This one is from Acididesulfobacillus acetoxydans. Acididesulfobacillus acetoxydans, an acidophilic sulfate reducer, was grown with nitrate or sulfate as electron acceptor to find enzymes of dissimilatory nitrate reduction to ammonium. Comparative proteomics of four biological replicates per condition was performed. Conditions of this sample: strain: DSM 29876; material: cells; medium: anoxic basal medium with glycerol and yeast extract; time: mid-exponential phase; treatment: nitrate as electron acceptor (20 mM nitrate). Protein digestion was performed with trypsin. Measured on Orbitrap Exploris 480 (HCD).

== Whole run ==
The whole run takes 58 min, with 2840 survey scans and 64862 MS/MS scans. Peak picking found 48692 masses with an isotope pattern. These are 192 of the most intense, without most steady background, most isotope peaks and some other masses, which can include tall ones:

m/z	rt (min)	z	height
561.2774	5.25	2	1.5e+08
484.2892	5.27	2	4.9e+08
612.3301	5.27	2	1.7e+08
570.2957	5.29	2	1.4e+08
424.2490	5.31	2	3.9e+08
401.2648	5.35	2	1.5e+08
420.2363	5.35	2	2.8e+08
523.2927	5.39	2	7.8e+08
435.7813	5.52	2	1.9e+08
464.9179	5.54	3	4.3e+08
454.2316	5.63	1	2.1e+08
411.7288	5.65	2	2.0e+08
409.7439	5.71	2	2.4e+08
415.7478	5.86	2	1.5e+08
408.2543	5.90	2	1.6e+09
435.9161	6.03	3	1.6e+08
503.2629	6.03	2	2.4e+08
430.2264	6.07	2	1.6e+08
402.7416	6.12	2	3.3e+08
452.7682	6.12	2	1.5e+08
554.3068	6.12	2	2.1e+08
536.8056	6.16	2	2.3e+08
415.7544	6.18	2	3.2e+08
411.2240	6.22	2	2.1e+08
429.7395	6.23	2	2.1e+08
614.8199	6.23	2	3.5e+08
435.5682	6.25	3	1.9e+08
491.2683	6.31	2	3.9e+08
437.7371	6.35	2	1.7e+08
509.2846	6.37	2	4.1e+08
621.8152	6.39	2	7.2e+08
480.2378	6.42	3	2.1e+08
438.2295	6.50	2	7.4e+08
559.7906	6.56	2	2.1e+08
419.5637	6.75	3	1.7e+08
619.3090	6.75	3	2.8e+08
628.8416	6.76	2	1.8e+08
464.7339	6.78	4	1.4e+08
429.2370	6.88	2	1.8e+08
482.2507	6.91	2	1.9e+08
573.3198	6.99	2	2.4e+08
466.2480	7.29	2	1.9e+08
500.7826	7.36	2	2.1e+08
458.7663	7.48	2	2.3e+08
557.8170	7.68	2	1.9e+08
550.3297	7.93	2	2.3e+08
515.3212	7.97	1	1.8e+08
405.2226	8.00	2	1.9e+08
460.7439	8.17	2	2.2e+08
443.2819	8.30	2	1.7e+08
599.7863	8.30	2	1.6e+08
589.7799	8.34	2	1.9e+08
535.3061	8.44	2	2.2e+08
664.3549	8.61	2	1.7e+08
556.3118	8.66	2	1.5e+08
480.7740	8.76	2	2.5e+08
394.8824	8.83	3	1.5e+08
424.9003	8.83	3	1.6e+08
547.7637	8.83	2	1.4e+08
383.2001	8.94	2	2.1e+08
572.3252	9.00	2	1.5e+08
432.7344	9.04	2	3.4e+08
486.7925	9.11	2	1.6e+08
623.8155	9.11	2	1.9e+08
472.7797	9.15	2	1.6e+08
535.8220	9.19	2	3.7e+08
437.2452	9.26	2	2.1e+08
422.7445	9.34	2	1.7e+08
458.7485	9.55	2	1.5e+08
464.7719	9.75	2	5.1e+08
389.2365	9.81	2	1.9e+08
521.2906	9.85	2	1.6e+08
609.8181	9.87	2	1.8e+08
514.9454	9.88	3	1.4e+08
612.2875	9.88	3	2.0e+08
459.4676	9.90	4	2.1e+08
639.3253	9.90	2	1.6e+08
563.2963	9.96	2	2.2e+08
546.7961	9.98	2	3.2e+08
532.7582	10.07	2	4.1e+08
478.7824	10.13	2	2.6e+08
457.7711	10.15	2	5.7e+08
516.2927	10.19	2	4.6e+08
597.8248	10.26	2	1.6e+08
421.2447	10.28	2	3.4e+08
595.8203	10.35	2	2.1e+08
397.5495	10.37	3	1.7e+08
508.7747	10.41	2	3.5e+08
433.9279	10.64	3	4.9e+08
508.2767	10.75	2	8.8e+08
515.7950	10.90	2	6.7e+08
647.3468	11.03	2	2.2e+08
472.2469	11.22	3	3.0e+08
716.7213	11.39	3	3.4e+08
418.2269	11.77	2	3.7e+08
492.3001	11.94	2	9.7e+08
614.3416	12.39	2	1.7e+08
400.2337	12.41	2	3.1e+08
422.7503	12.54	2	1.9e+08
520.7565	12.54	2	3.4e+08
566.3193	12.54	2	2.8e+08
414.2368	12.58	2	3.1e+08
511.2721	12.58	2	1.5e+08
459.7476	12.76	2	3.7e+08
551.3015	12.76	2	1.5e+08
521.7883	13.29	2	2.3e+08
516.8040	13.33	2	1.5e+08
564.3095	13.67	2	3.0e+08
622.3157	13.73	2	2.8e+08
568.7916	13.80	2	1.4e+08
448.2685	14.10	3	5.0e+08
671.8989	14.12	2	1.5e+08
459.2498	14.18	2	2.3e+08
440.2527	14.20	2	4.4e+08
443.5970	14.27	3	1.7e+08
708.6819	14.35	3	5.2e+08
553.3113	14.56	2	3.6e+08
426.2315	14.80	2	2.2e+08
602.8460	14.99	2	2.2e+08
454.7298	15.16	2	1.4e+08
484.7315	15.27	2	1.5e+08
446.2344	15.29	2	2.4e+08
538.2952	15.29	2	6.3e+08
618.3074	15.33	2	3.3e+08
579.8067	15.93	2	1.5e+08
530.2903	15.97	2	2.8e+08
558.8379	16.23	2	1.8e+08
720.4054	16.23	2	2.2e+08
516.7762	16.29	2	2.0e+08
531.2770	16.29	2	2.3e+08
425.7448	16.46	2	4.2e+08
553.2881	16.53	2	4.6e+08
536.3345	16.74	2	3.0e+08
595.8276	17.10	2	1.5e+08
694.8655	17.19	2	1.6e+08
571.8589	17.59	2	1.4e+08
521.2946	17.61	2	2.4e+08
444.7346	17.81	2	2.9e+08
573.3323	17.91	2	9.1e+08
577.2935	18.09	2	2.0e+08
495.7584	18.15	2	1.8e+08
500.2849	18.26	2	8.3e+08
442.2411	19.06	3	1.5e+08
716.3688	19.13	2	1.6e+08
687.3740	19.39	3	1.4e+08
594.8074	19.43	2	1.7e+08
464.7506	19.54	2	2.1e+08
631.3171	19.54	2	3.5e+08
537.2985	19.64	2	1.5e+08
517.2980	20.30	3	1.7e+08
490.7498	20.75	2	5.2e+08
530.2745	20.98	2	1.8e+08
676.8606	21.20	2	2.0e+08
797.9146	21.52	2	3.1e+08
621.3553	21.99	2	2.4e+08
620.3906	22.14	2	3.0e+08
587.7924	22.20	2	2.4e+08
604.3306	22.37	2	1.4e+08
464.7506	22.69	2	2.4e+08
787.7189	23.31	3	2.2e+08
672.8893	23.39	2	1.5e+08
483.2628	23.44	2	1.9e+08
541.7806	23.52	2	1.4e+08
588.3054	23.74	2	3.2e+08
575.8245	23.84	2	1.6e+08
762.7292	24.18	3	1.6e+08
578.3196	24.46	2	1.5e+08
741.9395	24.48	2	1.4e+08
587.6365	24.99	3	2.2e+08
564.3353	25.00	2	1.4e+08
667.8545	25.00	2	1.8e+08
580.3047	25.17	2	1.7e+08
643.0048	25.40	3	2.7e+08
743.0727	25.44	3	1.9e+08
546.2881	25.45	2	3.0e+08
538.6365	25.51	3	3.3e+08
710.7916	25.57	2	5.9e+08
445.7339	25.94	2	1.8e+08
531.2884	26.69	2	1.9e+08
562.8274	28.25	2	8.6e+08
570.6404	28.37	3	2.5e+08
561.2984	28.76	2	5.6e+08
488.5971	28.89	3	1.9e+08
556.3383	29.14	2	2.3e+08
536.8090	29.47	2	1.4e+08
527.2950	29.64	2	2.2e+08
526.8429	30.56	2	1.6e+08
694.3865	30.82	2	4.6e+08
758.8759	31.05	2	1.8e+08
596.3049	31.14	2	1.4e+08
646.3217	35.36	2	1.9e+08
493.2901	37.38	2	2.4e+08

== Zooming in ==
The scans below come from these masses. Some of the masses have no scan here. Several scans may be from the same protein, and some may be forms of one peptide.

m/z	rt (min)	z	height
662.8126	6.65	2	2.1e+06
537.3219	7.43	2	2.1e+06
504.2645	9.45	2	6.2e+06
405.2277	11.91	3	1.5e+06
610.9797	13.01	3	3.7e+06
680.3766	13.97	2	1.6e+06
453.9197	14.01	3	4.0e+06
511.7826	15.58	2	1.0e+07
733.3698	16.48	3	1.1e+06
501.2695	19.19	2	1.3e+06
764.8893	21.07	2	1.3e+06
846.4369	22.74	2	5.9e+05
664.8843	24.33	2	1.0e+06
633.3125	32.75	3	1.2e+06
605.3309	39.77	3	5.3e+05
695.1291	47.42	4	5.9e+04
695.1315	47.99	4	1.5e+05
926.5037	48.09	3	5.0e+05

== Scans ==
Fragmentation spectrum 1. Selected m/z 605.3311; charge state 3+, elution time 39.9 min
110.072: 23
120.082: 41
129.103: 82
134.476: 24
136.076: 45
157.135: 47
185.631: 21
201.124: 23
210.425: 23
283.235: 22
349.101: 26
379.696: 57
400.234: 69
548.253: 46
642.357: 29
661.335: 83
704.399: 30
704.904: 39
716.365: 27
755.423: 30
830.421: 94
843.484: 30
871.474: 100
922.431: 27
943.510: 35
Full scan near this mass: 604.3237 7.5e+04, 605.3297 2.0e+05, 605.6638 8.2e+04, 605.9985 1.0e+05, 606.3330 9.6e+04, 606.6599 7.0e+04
Peak identities: 400.234 -> y4, 642.357 -> y6 +IE, 830.421 -> y8 +GM, 943.510 -> y9 +I, 548.253 -> b4, 661.335 -> b5 +I, 379.696 -> b6(2+) +P, 871.474 -> b7 +I, 843.484 -> a7, 120.082 -> immonium F
Ranking: {"ERFDIPIIGMIEPGAR": "good, 90%"}
Protein: Glutamate racemase (murI, A0A8S0XA50)

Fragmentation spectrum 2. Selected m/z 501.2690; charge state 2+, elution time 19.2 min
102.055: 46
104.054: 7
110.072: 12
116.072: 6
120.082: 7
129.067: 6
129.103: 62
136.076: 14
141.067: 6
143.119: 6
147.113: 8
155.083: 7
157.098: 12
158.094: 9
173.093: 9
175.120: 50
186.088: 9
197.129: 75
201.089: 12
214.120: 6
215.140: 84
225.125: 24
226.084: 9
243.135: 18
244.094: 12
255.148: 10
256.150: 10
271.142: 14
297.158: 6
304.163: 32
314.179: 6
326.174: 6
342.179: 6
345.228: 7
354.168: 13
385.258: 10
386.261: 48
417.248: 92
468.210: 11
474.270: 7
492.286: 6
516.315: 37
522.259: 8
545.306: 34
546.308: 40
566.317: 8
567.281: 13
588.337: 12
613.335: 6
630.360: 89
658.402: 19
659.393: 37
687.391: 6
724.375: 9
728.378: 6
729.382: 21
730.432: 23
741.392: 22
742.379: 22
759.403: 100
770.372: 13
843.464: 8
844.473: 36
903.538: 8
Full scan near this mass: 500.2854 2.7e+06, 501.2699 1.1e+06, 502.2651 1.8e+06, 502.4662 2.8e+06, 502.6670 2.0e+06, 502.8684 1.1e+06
Peak identities: 175.120 -> y1 +R, 304.163 -> y2 +E, 417.248 -> y3 +L, 516.315 -> y4 +V, 630.360 -> y5 +N, 759.403 -> y6 +E, 243.135 -> b2 +EL, 158.094 -> y1-NH3, 613.335 -> y5-NH3, 741.392 -> y6-H2O, 742.379 -> y6-NH3, 225.125 -> b2-H2O, 354.168 -> b3-H2O, 468.210 -> b4-H2O, 567.281 -> b5-H2O, 102.055 -> a1, 215.140 -> a2, 214.120 -> internal NV, 226.084 -> internal EN-H2O, 244.094 -> internal EN
Ranking: {"ELENVLER": "firm, 99%"}
Protein: RNA polymerase sigma factor 54 interaction domain protein (DEACI_1113, A0A8S0X436)
Another precursor seems to contribute: GVNALAEAVR, 2+, precursor 500.29. Ions: 157.098 -> b2, 271.142 -> b3, 342.179 -> b4, 345.228 -> y3, 474.270 -> y4, 545.306 -> y5

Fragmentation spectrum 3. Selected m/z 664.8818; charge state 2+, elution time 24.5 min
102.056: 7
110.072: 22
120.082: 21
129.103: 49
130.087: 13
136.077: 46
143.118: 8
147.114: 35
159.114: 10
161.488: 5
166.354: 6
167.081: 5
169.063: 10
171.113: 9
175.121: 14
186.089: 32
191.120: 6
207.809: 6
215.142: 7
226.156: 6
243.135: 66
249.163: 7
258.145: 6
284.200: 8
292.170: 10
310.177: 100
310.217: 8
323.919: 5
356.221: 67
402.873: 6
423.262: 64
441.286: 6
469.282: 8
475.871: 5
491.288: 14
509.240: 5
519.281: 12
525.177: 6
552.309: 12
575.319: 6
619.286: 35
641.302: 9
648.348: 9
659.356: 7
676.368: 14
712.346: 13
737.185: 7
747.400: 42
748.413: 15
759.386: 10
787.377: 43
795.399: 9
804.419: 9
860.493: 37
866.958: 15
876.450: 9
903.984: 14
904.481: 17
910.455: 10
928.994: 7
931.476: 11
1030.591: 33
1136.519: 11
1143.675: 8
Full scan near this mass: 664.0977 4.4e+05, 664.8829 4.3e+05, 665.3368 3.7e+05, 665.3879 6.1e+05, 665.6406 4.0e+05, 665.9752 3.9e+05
Peak identities: 175.121 -> y1 +R, 575.319 -> y5, 676.368 -> y6 +T, 747.400 -> y7 +A, 860.493 -> y8 +I, 1030.591 -> y10 +GL, 1143.675 -> y11 +I, 186.089 -> b2 +GQ, 469.282 -> b5 +IGL, 169.063 -> b2-NH3, 441.286 -> a5, 102.056 -> immonium E
Ranking: {"GQIGLIATEATVR": "firm, 99%"}
Protein: Glutamate racemase (murI, A0A8S0XA50)
Another precursor seems to contribute: RFEADPAYADFATM[Oxidation]M[Oxidation]VK, 3+, precursor 665.65. Ions: 147.114 -> y1, 619.286 -> b5, 641.302 -> y5, 712.346 -> y6, 787.377 -> b7

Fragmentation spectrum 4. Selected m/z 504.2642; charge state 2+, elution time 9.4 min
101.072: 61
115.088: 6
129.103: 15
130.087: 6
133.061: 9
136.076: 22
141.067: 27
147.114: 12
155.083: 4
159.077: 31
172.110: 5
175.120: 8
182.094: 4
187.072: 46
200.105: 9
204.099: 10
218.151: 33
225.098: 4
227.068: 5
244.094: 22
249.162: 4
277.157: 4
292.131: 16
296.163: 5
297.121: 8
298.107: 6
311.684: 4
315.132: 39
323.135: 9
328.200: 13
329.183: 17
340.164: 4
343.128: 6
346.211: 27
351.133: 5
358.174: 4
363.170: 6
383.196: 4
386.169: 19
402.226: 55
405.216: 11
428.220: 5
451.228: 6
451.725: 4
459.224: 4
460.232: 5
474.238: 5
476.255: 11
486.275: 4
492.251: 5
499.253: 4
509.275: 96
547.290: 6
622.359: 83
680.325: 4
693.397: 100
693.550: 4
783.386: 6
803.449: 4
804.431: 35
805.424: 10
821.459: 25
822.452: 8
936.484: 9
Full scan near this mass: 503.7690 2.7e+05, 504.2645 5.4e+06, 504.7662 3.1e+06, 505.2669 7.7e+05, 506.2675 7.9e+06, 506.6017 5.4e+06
Peak identities: 147.114 -> y1 +K, 218.151 -> y2 +A, 346.211 -> y3 +Q, 509.275 -> y4 +Y, 622.359 -> y5 +L, 311.684 -> y5(2+), 693.397 -> y6 +A, 821.459 -> y7 +Q, 936.484 -> y8 +D, 187.072 -> b2 +AD, 315.132 -> b3 +Q, 386.169 -> b4 +A, 499.253 -> b5 +L, 129.103 -> y1-H2O, 130.087 -> y1-NH3, 328.200 -> y3-H2O, 329.183 -> y3-NH3, 492.251 -> y4-NH3, 804.431 -> y7-NH3, 460.232 -> y8-NH3(2+), 297.121 -> b3-H2O, 298.107 -> b3-NH3, 159.077 -> a2, 358.174 -> a4, 172.110 -> internal QA-CO, 200.105 -> internal QA, 244.094 -> internal DQ, 249.162 -> internal LY-CO, 277.157 -> internal LY, 292.131 -> internal YQ, 363.170 -> internal YQA, 405.216 -> internal LYQ, 476.255 -> internal QALY, 101.072 -> immonium Q, 136.076 -> immonium Y
Ranking: {"ADQALYQAK": "firm, 99%"}
Protein: Diguanylate cyclase (GGDEF) domain protein (DEACI_1393, A0A8S0Y2P7)

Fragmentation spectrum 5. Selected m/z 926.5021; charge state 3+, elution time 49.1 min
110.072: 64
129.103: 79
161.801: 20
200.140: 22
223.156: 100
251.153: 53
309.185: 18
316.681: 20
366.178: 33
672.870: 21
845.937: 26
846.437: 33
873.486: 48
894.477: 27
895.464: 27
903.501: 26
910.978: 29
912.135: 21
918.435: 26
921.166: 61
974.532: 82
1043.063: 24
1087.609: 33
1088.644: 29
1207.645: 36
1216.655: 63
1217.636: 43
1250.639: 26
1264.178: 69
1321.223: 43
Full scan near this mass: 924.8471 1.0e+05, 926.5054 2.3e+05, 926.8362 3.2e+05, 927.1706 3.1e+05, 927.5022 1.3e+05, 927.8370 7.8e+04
Peak identities: 873.486 -> y8, 974.532 -> y9 +T, 1087.609 -> y10 +I, 1216.655 -> y11 +E, 672.870 -> y12(2+) +K, 1264.178 -> y23(2+), 251.153 -> b2 +HI, 366.178 -> b3 +D, 894.477 -> b8, 845.937 -> b15(2+), 223.156 -> a2, 200.140 -> internal AK, 110.072 -> immonium H, 846.437 -> b15(2+)+i
Ranking: {"HIDLNTLSPEEIAKEITSAQAVLER": "good, 90%"}
Protein: Glycoside hydrolase/deacetylase, beta/alpha-barrel (DEACI_1891, A0A8S0XWS8)

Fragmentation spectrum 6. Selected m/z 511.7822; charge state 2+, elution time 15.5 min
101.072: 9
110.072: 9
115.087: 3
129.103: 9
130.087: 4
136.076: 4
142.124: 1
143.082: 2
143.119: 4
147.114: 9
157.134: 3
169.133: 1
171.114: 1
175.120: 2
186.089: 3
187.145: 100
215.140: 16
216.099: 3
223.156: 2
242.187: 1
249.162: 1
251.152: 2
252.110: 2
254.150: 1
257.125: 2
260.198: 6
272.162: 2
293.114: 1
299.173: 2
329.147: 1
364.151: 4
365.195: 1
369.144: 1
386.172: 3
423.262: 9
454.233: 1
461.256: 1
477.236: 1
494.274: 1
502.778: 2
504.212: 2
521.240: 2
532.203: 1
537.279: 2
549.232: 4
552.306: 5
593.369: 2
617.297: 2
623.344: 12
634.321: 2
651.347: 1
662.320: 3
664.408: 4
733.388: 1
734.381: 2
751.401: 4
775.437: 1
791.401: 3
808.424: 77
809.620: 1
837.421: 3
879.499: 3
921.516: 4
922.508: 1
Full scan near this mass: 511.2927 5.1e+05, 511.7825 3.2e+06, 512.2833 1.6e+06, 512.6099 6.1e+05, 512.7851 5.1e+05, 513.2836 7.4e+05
Peak identities: 147.114 -> y1 +K, 260.198 -> y2 +L, 423.262 -> y3 +Y, 552.306 -> y4 +E, 623.344 -> y5 +A, 751.401 -> y6 +Q, 808.424 -> y7 +G, 921.516 -> y8 +L, 461.256 -> y8(2+), 215.140 -> b2 +TL, 272.162 -> b3 +G, 129.103 -> y1-H2O, 130.087 -> y1-NH3, 242.187 -> y2-H2O, 733.388 -> y6-H2O, 734.381 -> y6-NH3, 791.401 -> y7-NH3, 254.150 -> b3-H2O, 454.233 -> b5-NH3, 187.145 -> a2, 502.778 -> prec-H2O(2+), 143.119 -> internal LG-CO, 171.114 -> internal LG, 186.089 -> internal GQ, 257.125 -> internal GQA, 293.114 -> internal EY, 299.173 -> internal LGQ, 329.147 -> internal QAE, 364.151 -> internal AEY, 386.172 -> internal GQAE, 477.236 -> internal AEYL, 101.072 -> immonium Q, 136.076 -> immonium Y
Ranking: {"TLGQAEYLK": "firm, 99%"}
Protein: PhoH-like protein (DEACI_1274, A0A8S0WRR6)

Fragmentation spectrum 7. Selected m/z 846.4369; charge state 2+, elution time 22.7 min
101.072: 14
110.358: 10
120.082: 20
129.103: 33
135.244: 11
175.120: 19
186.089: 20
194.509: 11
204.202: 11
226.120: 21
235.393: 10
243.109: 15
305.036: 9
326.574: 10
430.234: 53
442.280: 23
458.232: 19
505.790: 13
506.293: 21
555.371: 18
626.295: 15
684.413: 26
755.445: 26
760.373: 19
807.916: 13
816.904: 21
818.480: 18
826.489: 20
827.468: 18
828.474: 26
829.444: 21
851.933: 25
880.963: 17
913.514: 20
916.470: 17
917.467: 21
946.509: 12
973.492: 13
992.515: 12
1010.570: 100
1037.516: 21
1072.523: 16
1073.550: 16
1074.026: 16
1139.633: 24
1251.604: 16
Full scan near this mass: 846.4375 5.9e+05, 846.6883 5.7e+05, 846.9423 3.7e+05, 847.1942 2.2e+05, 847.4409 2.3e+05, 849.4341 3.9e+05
Peak identities: -
Ranking: unidentified

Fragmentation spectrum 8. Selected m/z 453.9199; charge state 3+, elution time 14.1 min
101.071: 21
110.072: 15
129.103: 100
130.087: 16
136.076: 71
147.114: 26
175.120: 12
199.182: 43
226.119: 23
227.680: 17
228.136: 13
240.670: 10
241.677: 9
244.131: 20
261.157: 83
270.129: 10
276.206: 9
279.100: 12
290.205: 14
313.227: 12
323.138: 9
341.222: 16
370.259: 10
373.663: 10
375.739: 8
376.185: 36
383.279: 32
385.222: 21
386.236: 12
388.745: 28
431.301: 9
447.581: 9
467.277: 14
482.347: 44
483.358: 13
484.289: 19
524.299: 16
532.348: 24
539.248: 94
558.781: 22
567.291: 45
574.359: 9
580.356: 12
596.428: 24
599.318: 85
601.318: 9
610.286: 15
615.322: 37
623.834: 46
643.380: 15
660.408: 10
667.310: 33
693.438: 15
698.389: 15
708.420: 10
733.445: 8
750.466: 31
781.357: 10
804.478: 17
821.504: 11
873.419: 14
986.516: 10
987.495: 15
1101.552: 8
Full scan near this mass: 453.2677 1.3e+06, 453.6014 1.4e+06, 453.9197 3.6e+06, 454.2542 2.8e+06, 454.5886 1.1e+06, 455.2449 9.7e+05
Peak identities: 147.114 -> y1 +K, 261.157 -> y2 +N, 376.185 -> y3 +D, 539.248 -> y4 +Y, 270.129 -> y4(2+), 610.286 -> y5 +A, 667.310 -> y6 +G, 781.357 -> y7 +N, 567.291 -> y10(2+) +RVP, 623.834 -> y11(2+) +I, 383.279 -> b3 +LIR, 482.347 -> b4 +V, 241.677 -> b4(2+), 290.205 -> b5(2+) +P, 693.438 -> b6 +N, 750.466 -> b7 +G, 375.739 -> b7(2+), 821.504 -> b8 +A, 129.103 -> y1-H2O, 130.087 -> y1-NH3, 244.131 -> y2-NH3, 558.781 -> y10-NH3(2+), 615.322 -> y11-NH3(2+), 733.445 -> b7-NH3, 804.478 -> b8-NH3, 199.182 -> a2, 279.100 -> internal YD, 467.277 -> internal RVPN, 136.076 -> immonium Y
Ranking: {"LIRVPNGAYDNK": "firm, 99%"}
Protein: Glycoside hydrolase/deacetylase, beta/alpha-barrel (DEACI_1891, A0A8S0XWS8)
Another precursor seems to contribute: RIDVDVQTGKVK, 3+, precursor 453.27. Ions: 385.222 -> b3, 431.301 -> y4, 484.289 -> b4, 532.348 -> y5, 599.318 -> b5, 660.408 -> y6, 698.389 -> b6

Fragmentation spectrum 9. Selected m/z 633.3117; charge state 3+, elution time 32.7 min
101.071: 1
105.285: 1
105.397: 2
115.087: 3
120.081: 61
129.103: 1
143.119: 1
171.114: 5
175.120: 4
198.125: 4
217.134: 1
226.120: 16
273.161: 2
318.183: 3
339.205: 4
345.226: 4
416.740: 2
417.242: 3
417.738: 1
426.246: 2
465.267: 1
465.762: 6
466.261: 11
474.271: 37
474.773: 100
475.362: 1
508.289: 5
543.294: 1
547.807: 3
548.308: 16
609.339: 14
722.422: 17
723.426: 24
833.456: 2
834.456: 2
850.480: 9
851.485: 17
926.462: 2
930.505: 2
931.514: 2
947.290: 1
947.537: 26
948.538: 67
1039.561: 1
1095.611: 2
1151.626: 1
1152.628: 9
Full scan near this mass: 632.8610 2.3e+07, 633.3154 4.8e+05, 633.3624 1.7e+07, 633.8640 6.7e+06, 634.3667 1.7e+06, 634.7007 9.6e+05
Peak identities: 175.120 -> y1 +R, 926.462 -> y8, 1039.561 -> y9 +L, 1152.628 -> y10 +L
Ranking: {"DANEAMNLLGLEDSHLR": "fair, 80%", "GLEDVNNYM[Oxidation]KNGMAAVR": "speculative, 5%"}
Protein: PhoH-like protein (DEACI_1274, A0A8S0WRR6), if the peptide is right
Another precursor seems to contribute: LGFPQLTYGIR, 2+, precursor 632.86. Ions: 171.114 -> b2, 318.183 -> b3, 345.226 -> y3, 508.289 -> y4, 543.294 -> b5, 609.339 -> y5, 722.422 -> y6, 850.480 -> y7, 947.537 -> y8, 1151.626 -> y10

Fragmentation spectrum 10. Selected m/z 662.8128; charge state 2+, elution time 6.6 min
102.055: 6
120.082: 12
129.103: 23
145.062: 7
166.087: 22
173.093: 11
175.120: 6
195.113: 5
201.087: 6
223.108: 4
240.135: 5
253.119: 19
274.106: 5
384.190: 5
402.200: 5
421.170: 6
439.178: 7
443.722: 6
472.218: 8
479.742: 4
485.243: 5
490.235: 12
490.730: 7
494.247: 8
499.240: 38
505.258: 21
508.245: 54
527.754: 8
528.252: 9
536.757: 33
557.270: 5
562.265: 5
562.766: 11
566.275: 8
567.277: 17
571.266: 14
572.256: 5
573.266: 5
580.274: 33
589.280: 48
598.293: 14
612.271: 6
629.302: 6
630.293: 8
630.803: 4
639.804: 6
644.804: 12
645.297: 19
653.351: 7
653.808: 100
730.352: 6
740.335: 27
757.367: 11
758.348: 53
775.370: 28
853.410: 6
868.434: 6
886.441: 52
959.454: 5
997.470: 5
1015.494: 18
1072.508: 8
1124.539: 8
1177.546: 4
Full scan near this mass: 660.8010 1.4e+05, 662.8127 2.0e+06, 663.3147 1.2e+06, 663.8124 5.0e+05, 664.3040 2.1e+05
Peak identities: 166.087 -> y1 +F, 253.119 -> y2 +S, 439.178 -> y4 +EG, 567.277 -> y5 +K, 853.410 -> y8 +TGQ, 505.258 -> y9(2+) +R, 1124.539 -> y10 +D, 562.766 -> y10(2+), 598.293 -> y11(2+) +A, 201.087 -> b2 +EA, 472.218 -> b4 +DR, 573.266 -> b5 +T, 630.293 -> b6 +G, 758.348 -> b7 +Q, 886.441 -> b8 +K, 443.722 -> b8(2+), 1015.494 -> b9 +E, 508.245 -> b9(2+), 1072.508 -> b10 +G, 536.757 -> b10(2+), 580.274 -> b11(2+) +S, 421.170 -> y4-H2O, 589.280 -> y11-H2O(2+), 612.271 -> b6-H2O, 740.335 -> b7-H2O, 868.434 -> b8-H2O, 997.470 -> b9-H2O, 499.240 -> b9-H2O(2+), 527.754 -> b10-H2O(2+), 571.266 -> b11-H2O(2+), 102.055 -> a1, 173.093 -> a2, 730.352 -> a7, 653.808 -> prec-H2O(2+), 145.062 -> internal GS, 274.106 -> internal EGS, 402.200 -> internal KEGS, 120.082 -> immonium F, 528.252 -> b10-H2O(2+)+i
Ranking: {"EADRTGQKEGSF": "firm, 99%"}
Protein: PhoH-like protein (DEACI_1274, A0A8S0WRR6)

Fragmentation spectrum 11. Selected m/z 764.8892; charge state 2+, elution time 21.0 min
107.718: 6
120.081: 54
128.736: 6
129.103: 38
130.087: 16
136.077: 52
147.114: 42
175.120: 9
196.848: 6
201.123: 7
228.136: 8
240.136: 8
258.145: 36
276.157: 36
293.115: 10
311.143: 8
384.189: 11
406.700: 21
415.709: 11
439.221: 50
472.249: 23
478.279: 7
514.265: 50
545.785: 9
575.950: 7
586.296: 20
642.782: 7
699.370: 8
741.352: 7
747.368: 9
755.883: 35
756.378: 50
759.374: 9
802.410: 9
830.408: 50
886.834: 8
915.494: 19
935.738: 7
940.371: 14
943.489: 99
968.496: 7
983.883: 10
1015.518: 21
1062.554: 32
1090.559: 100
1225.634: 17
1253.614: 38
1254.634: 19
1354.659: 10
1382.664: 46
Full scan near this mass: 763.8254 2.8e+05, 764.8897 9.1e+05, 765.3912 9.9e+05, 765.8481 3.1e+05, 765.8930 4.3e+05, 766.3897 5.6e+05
Peak identities: 147.114 -> y1 +K, 276.157 -> y2 +E, 439.221 -> y3 +Y, 586.296 -> y4 +F, 699.370 -> y5 +L, 1015.518 -> y9, 514.265 -> b4, 759.374 -> b7 +GST, 830.408 -> b8 +A, 415.709 -> b8(2+), 943.489 -> b9 +L, 472.249 -> b9(2+), 1090.559 -> b10 +F, 545.785 -> b10(2+), 1253.614 -> b11 +Y, 1382.664 -> b12 +E, 129.103 -> y1-H2O, 130.087 -> y1-NH3, 258.145 -> y2-H2O, 1354.659 -> y12-H2O, 741.352 -> b7-H2O, 406.700 -> b8-H2O(2+), 802.410 -> a8, 915.494 -> a9, 1225.634 -> a11, 755.883 -> prec-H2O(2+), 756.378 -> prec-NH3(2+), 293.115 -> internal YE, 311.143 -> internal FY, 120.081 -> immonium F, 136.077 -> immonium Y
Ranking: {"RLEDGSTALFYEK": "firm, 99%"}
Protein: Mannonate dehydratase (uxuA, A0A8S0XCL6)

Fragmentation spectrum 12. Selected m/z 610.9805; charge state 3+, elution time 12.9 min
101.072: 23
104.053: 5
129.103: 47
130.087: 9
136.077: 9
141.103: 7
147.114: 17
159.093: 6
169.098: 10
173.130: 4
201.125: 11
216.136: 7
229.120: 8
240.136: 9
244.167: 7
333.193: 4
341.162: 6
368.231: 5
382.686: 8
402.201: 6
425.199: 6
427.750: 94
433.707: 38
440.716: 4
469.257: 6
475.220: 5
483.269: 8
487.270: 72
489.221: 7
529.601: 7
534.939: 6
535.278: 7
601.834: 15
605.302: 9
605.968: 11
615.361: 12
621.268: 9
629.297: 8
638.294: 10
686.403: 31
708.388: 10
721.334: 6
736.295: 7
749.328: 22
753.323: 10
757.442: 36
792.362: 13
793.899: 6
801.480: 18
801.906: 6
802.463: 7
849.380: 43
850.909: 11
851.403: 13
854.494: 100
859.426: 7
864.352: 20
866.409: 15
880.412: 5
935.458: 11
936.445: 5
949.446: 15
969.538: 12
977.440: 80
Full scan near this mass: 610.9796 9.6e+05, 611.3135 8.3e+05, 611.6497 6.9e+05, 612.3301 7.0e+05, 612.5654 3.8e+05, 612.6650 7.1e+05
Peak identities: 147.114 -> y1 +K, 333.193 -> y2 +W, 487.270 -> y4 +PG, 615.361 -> y5 +K, 686.403 -> y6 +A, 757.442 -> y7 +A, 854.494 -> y8 +P, 427.750 -> y8(2+), 801.906 -> y14(2+), 534.939 -> y14(3+), 859.426 -> y15(2+) +D, 229.120 -> b2 +LD, 629.297 -> b5 +ERD, 792.362 -> b6 +Y, 849.380 -> b7 +G, 425.199 -> b7(2+), 977.440 -> b8 +Q, 489.221 -> b8(2+), 129.103 -> y1-H2O, 130.087 -> y1-NH3, 469.257 -> y4-H2O, 483.269 -> y9-NH3(2+), 850.909 -> y15-NH3(2+), 201.125 -> a2, 949.446 -> a8, 605.302 -> prec-NH3(3+), 141.103 -> internal PA-CO, 169.098 -> internal PA, 240.136 -> internal PAA, 341.162 -> internal PGW, 368.231 -> internal PAAK, 101.072 -> immonium Q, 136.077 -> immonium Y, 159.093 -> immonium W, 535.278 -> y14(3+)+i
Ranking: {"LDERDYGQPAAKPGWK": "firm, 99%"}
Protein: Glutamate racemase (murI, A0A8S0XA50)

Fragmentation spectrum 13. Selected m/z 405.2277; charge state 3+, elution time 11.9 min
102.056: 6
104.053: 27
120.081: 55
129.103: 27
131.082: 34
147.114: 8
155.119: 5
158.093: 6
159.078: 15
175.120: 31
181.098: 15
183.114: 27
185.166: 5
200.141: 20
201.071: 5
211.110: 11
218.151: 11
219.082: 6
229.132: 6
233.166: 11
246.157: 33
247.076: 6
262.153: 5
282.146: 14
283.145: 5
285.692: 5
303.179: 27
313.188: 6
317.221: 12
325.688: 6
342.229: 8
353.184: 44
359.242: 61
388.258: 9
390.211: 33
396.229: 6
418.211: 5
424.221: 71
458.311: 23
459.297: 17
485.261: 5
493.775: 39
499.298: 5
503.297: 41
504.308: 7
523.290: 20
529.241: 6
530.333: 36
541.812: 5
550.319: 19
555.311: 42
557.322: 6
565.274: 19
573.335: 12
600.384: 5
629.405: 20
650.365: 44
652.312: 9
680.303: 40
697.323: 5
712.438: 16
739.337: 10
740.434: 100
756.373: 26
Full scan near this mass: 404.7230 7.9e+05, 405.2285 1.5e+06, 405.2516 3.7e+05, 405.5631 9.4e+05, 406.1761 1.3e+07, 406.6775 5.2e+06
Peak identities: 175.120 -> y1 +R, 246.157 -> y2 +A, 359.242 -> y3 +L, 458.311 -> y4 +V, 573.335 -> y5 +D, 493.775 -> y8(2+) +RQE, 550.319 -> y9(2+) +L, 756.373 -> b6, 158.093 -> y1-NH3, 229.132 -> y2-NH3, 485.261 -> y8-NH3(2+), 211.110 -> b2-NH3, 739.337 -> b6-NH3, 200.141 -> a2, 529.241 -> internal RQED, 102.056 -> immonium E
Ranking: {"NLRQEDVLAR": "firm, 99%"}
Protein: Diguanylate cyclase (GGDEF) domain protein (DEACI_1393, A0A8S0Y2P7)

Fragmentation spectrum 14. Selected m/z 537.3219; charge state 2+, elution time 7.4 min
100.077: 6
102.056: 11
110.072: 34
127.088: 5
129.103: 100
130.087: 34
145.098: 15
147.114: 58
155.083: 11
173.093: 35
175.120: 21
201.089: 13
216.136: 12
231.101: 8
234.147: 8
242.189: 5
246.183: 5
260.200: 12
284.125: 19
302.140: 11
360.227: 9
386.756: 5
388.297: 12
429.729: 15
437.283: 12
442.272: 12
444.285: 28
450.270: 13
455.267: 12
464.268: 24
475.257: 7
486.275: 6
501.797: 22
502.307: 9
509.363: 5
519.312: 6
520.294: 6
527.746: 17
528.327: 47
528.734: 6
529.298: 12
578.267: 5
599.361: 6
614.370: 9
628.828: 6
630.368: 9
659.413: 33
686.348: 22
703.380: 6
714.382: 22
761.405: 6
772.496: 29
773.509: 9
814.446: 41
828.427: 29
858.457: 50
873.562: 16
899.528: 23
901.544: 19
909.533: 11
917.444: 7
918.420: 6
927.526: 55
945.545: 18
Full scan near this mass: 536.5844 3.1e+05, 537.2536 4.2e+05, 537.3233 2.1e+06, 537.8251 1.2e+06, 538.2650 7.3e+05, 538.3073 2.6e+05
Peak identities: 147.114 -> y1 +K, 260.200 -> y2 +L, 388.297 -> y3 +K, 659.413 -> y5 +RD, 772.496 -> y6 +L, 386.756 -> y6(2+), 873.562 -> y7 +T, 437.283 -> y7(2+), 501.797 -> y8(2+) +E, 201.089 -> b2 +AE, 302.140 -> b3 +T, 686.348 -> b6 +LRD, 814.446 -> b7 +K, 927.526 -> b8 +L, 464.268 -> b8(2+), 129.103 -> y1-H2O, 130.087 -> y1-NH3, 242.189 -> y2-H2O, 284.125 -> b3-H2O, 909.533 -> b8-H2O, 455.267 -> b8-H2O(2+), 173.093 -> a2, 528.327 -> prec-H2O(2+), 231.101 -> internal ET, 102.056 -> immonium E
Ranking: {"AETLRDKLK": "firm, 99%"}
Protein: Glycosyl transferase group 1 (DEACI_2091, A0A8S0Y0H3)

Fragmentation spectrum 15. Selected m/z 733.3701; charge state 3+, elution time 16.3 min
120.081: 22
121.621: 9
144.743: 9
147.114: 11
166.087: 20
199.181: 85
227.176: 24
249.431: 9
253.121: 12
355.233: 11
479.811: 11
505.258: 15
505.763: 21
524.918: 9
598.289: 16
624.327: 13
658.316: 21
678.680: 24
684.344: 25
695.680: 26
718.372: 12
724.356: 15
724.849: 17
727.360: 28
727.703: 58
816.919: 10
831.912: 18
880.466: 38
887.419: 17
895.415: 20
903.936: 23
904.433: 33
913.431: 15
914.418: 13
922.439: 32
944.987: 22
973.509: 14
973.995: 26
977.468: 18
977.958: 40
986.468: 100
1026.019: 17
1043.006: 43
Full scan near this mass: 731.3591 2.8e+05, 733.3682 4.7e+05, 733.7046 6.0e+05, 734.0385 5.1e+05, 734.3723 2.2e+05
Against scan 10, this peptide measures about 873.48 Da heavier. Shared peaks include that scan's y1, y2, y9(2+) and y11(2+). Shifted by that mass, divided by the ion's charge: scan 10's b8(2+) to 880.466 (b15(2+) here), b9(2+) to 944.987 (b16(2+) here), b10(2+) to 973.509 (b17(2+) here).
Peak identities: 166.087 -> y1 +F, 253.121 -> y2 +S, 505.258 -> y9(2+), 598.289 -> y11(2+) +AD, 922.439 -> y16(2+), 986.468 -> y17(2+) +Q, 1043.006 -> y18(2+) +I, 695.680 -> y18(3+), 227.176 -> b2 +II, 355.233 -> b3 +Q, 718.372 -> b6 +AYE, 880.466 -> b15(2+), 944.987 -> b16(2+) +E, 973.509 -> b17(2+) +G, 913.431 -> y16-H2O(2+), 977.468 -> y17-H2O(2+), 977.958 -> y17-NH3(2+), 199.181 -> a2, 727.360 -> prec-H2O(3+), 727.703 -> prec-NH3(3+), 120.081 -> immonium F
Ranking: {"IIQAYEREADRTGQKEGSF": "firm, 99%"}
Protein: PhoH-like protein (DEACI_1274, A0A8S0WRR6)

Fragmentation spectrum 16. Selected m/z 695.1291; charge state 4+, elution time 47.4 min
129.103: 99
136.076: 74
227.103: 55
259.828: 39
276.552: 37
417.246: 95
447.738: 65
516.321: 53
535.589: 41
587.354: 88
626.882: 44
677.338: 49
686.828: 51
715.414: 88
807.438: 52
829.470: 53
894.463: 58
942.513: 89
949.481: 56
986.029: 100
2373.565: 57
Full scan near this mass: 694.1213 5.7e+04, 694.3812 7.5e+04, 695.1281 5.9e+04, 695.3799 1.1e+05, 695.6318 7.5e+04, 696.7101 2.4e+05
Peak identities: 417.246 -> y3 +LER, 516.321 -> y4 +V, 587.354 -> y5 +A, 715.414 -> y6 +Q, 829.470 -> y15(2+), 942.513 -> y17(2+) +PE, 986.029 -> y18(2+) +S, 807.438 -> b7, 894.463 -> b8 +S, 447.738 -> b8(2+), 677.338 -> b6-NH3, 227.103 -> internal PE
Ranking: {"HIDLNTLSPEEIAKEITSAQAVLER": "good, 90%"}
Protein: Glycoside hydrolase/deacetylase, beta/alpha-barrel (DEACI_1891, A0A8S0XWS8)

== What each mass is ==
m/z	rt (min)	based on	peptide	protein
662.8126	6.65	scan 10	EADRTGQKEGSF	PhoH-like protein (A0A8S0WRR6)
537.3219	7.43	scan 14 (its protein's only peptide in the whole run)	AETLRDKLK	Glycosyl transferase group 1 (A0A8S0Y0H3) (rests on one peptide)
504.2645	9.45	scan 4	ADQALYQAK	Diguanylate cyclase (GGDEF) domain protein (A0A8S0Y2P7)
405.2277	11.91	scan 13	NLRQEDVLAR	Diguanylate cyclase (GGDEF) domain protein (A0A8S0Y2P7)
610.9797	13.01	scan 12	LDERDYGQPAAKPGWK	murI
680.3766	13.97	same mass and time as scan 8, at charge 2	LIRVPNGAYDNK	Glycoside hydrolase/deacetylase, beta/alpha-barrel (A0A8S0XWS8)
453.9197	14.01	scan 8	LIRVPNGAYDNK	Glycoside hydrolase/deacetylase, beta/alpha-barrel (A0A8S0XWS8)
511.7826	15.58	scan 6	TLGQAEYLK	PhoH-like protein (A0A8S0WRR6)
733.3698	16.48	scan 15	IIQAYEREADRTGQKEGSF	PhoH-like protein (A0A8S0WRR6)
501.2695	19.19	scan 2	ELENVLER	RNA polymerase sigma factor 54 interaction domain protein (A0A8S0X436)
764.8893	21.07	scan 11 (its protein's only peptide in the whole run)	RLEDGSTALFYEK	uxuA (rests on one peptide)
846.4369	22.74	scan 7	no label	-
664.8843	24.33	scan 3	GQIGLIATEATVR	murI
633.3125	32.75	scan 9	DANEAMNLLGLEDSHLR (uncertain)	PhoH-like protein (A0A8S0WRR6), if the peptide is right
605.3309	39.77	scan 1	ERFDIPIIGMIEPGAR	murI
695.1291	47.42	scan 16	HIDLNTLSPEEIAKEITSAQAVLER	Glycoside hydrolase/deacetylase, beta/alpha-barrel (A0A8S0XWS8)
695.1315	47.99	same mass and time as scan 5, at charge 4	HIDLNTLSPEEIAKEITSAQAVLER	Glycoside hydrolase/deacetylase, beta/alpha-barrel (A0A8S0XWS8)
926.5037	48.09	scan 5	HIDLNTLSPEEIAKEITSAQAVLER	Glycoside hydrolase/deacetylase, beta/alpha-barrel (A0A8S0XWS8)

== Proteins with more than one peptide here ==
- Scans 1, 3 and 12: 3 peptides of Glutamate racemase (murI, A0A8S0XA50). These scans cover residues 89-104, 113-125 and 245-260 of its 294 residues.
- Scans 4 and 13: 2 peptides of Diguanylate cyclase (GGDEF) domain protein (DEACI_1393, A0A8S0Y2P7). These scans cover residues 260-269 and 336-344 of its 354 residues.
- Scans 5, 8 and 16: 2 peptides of Glycoside hydrolase/deacetylase, beta/alpha-barrel (DEACI_1891, A0A8S0XWS8). These scans cover residues 112-136 and 144-155 of its 281 residues.
- Scans 6, 10 and 15: 3 peptides of PhoH-like protein (DEACI_1274, A0A8S0WRR6). These scans cover residues 106-114 and 300-318 of its 318 residues. Scan 9 may belong here too.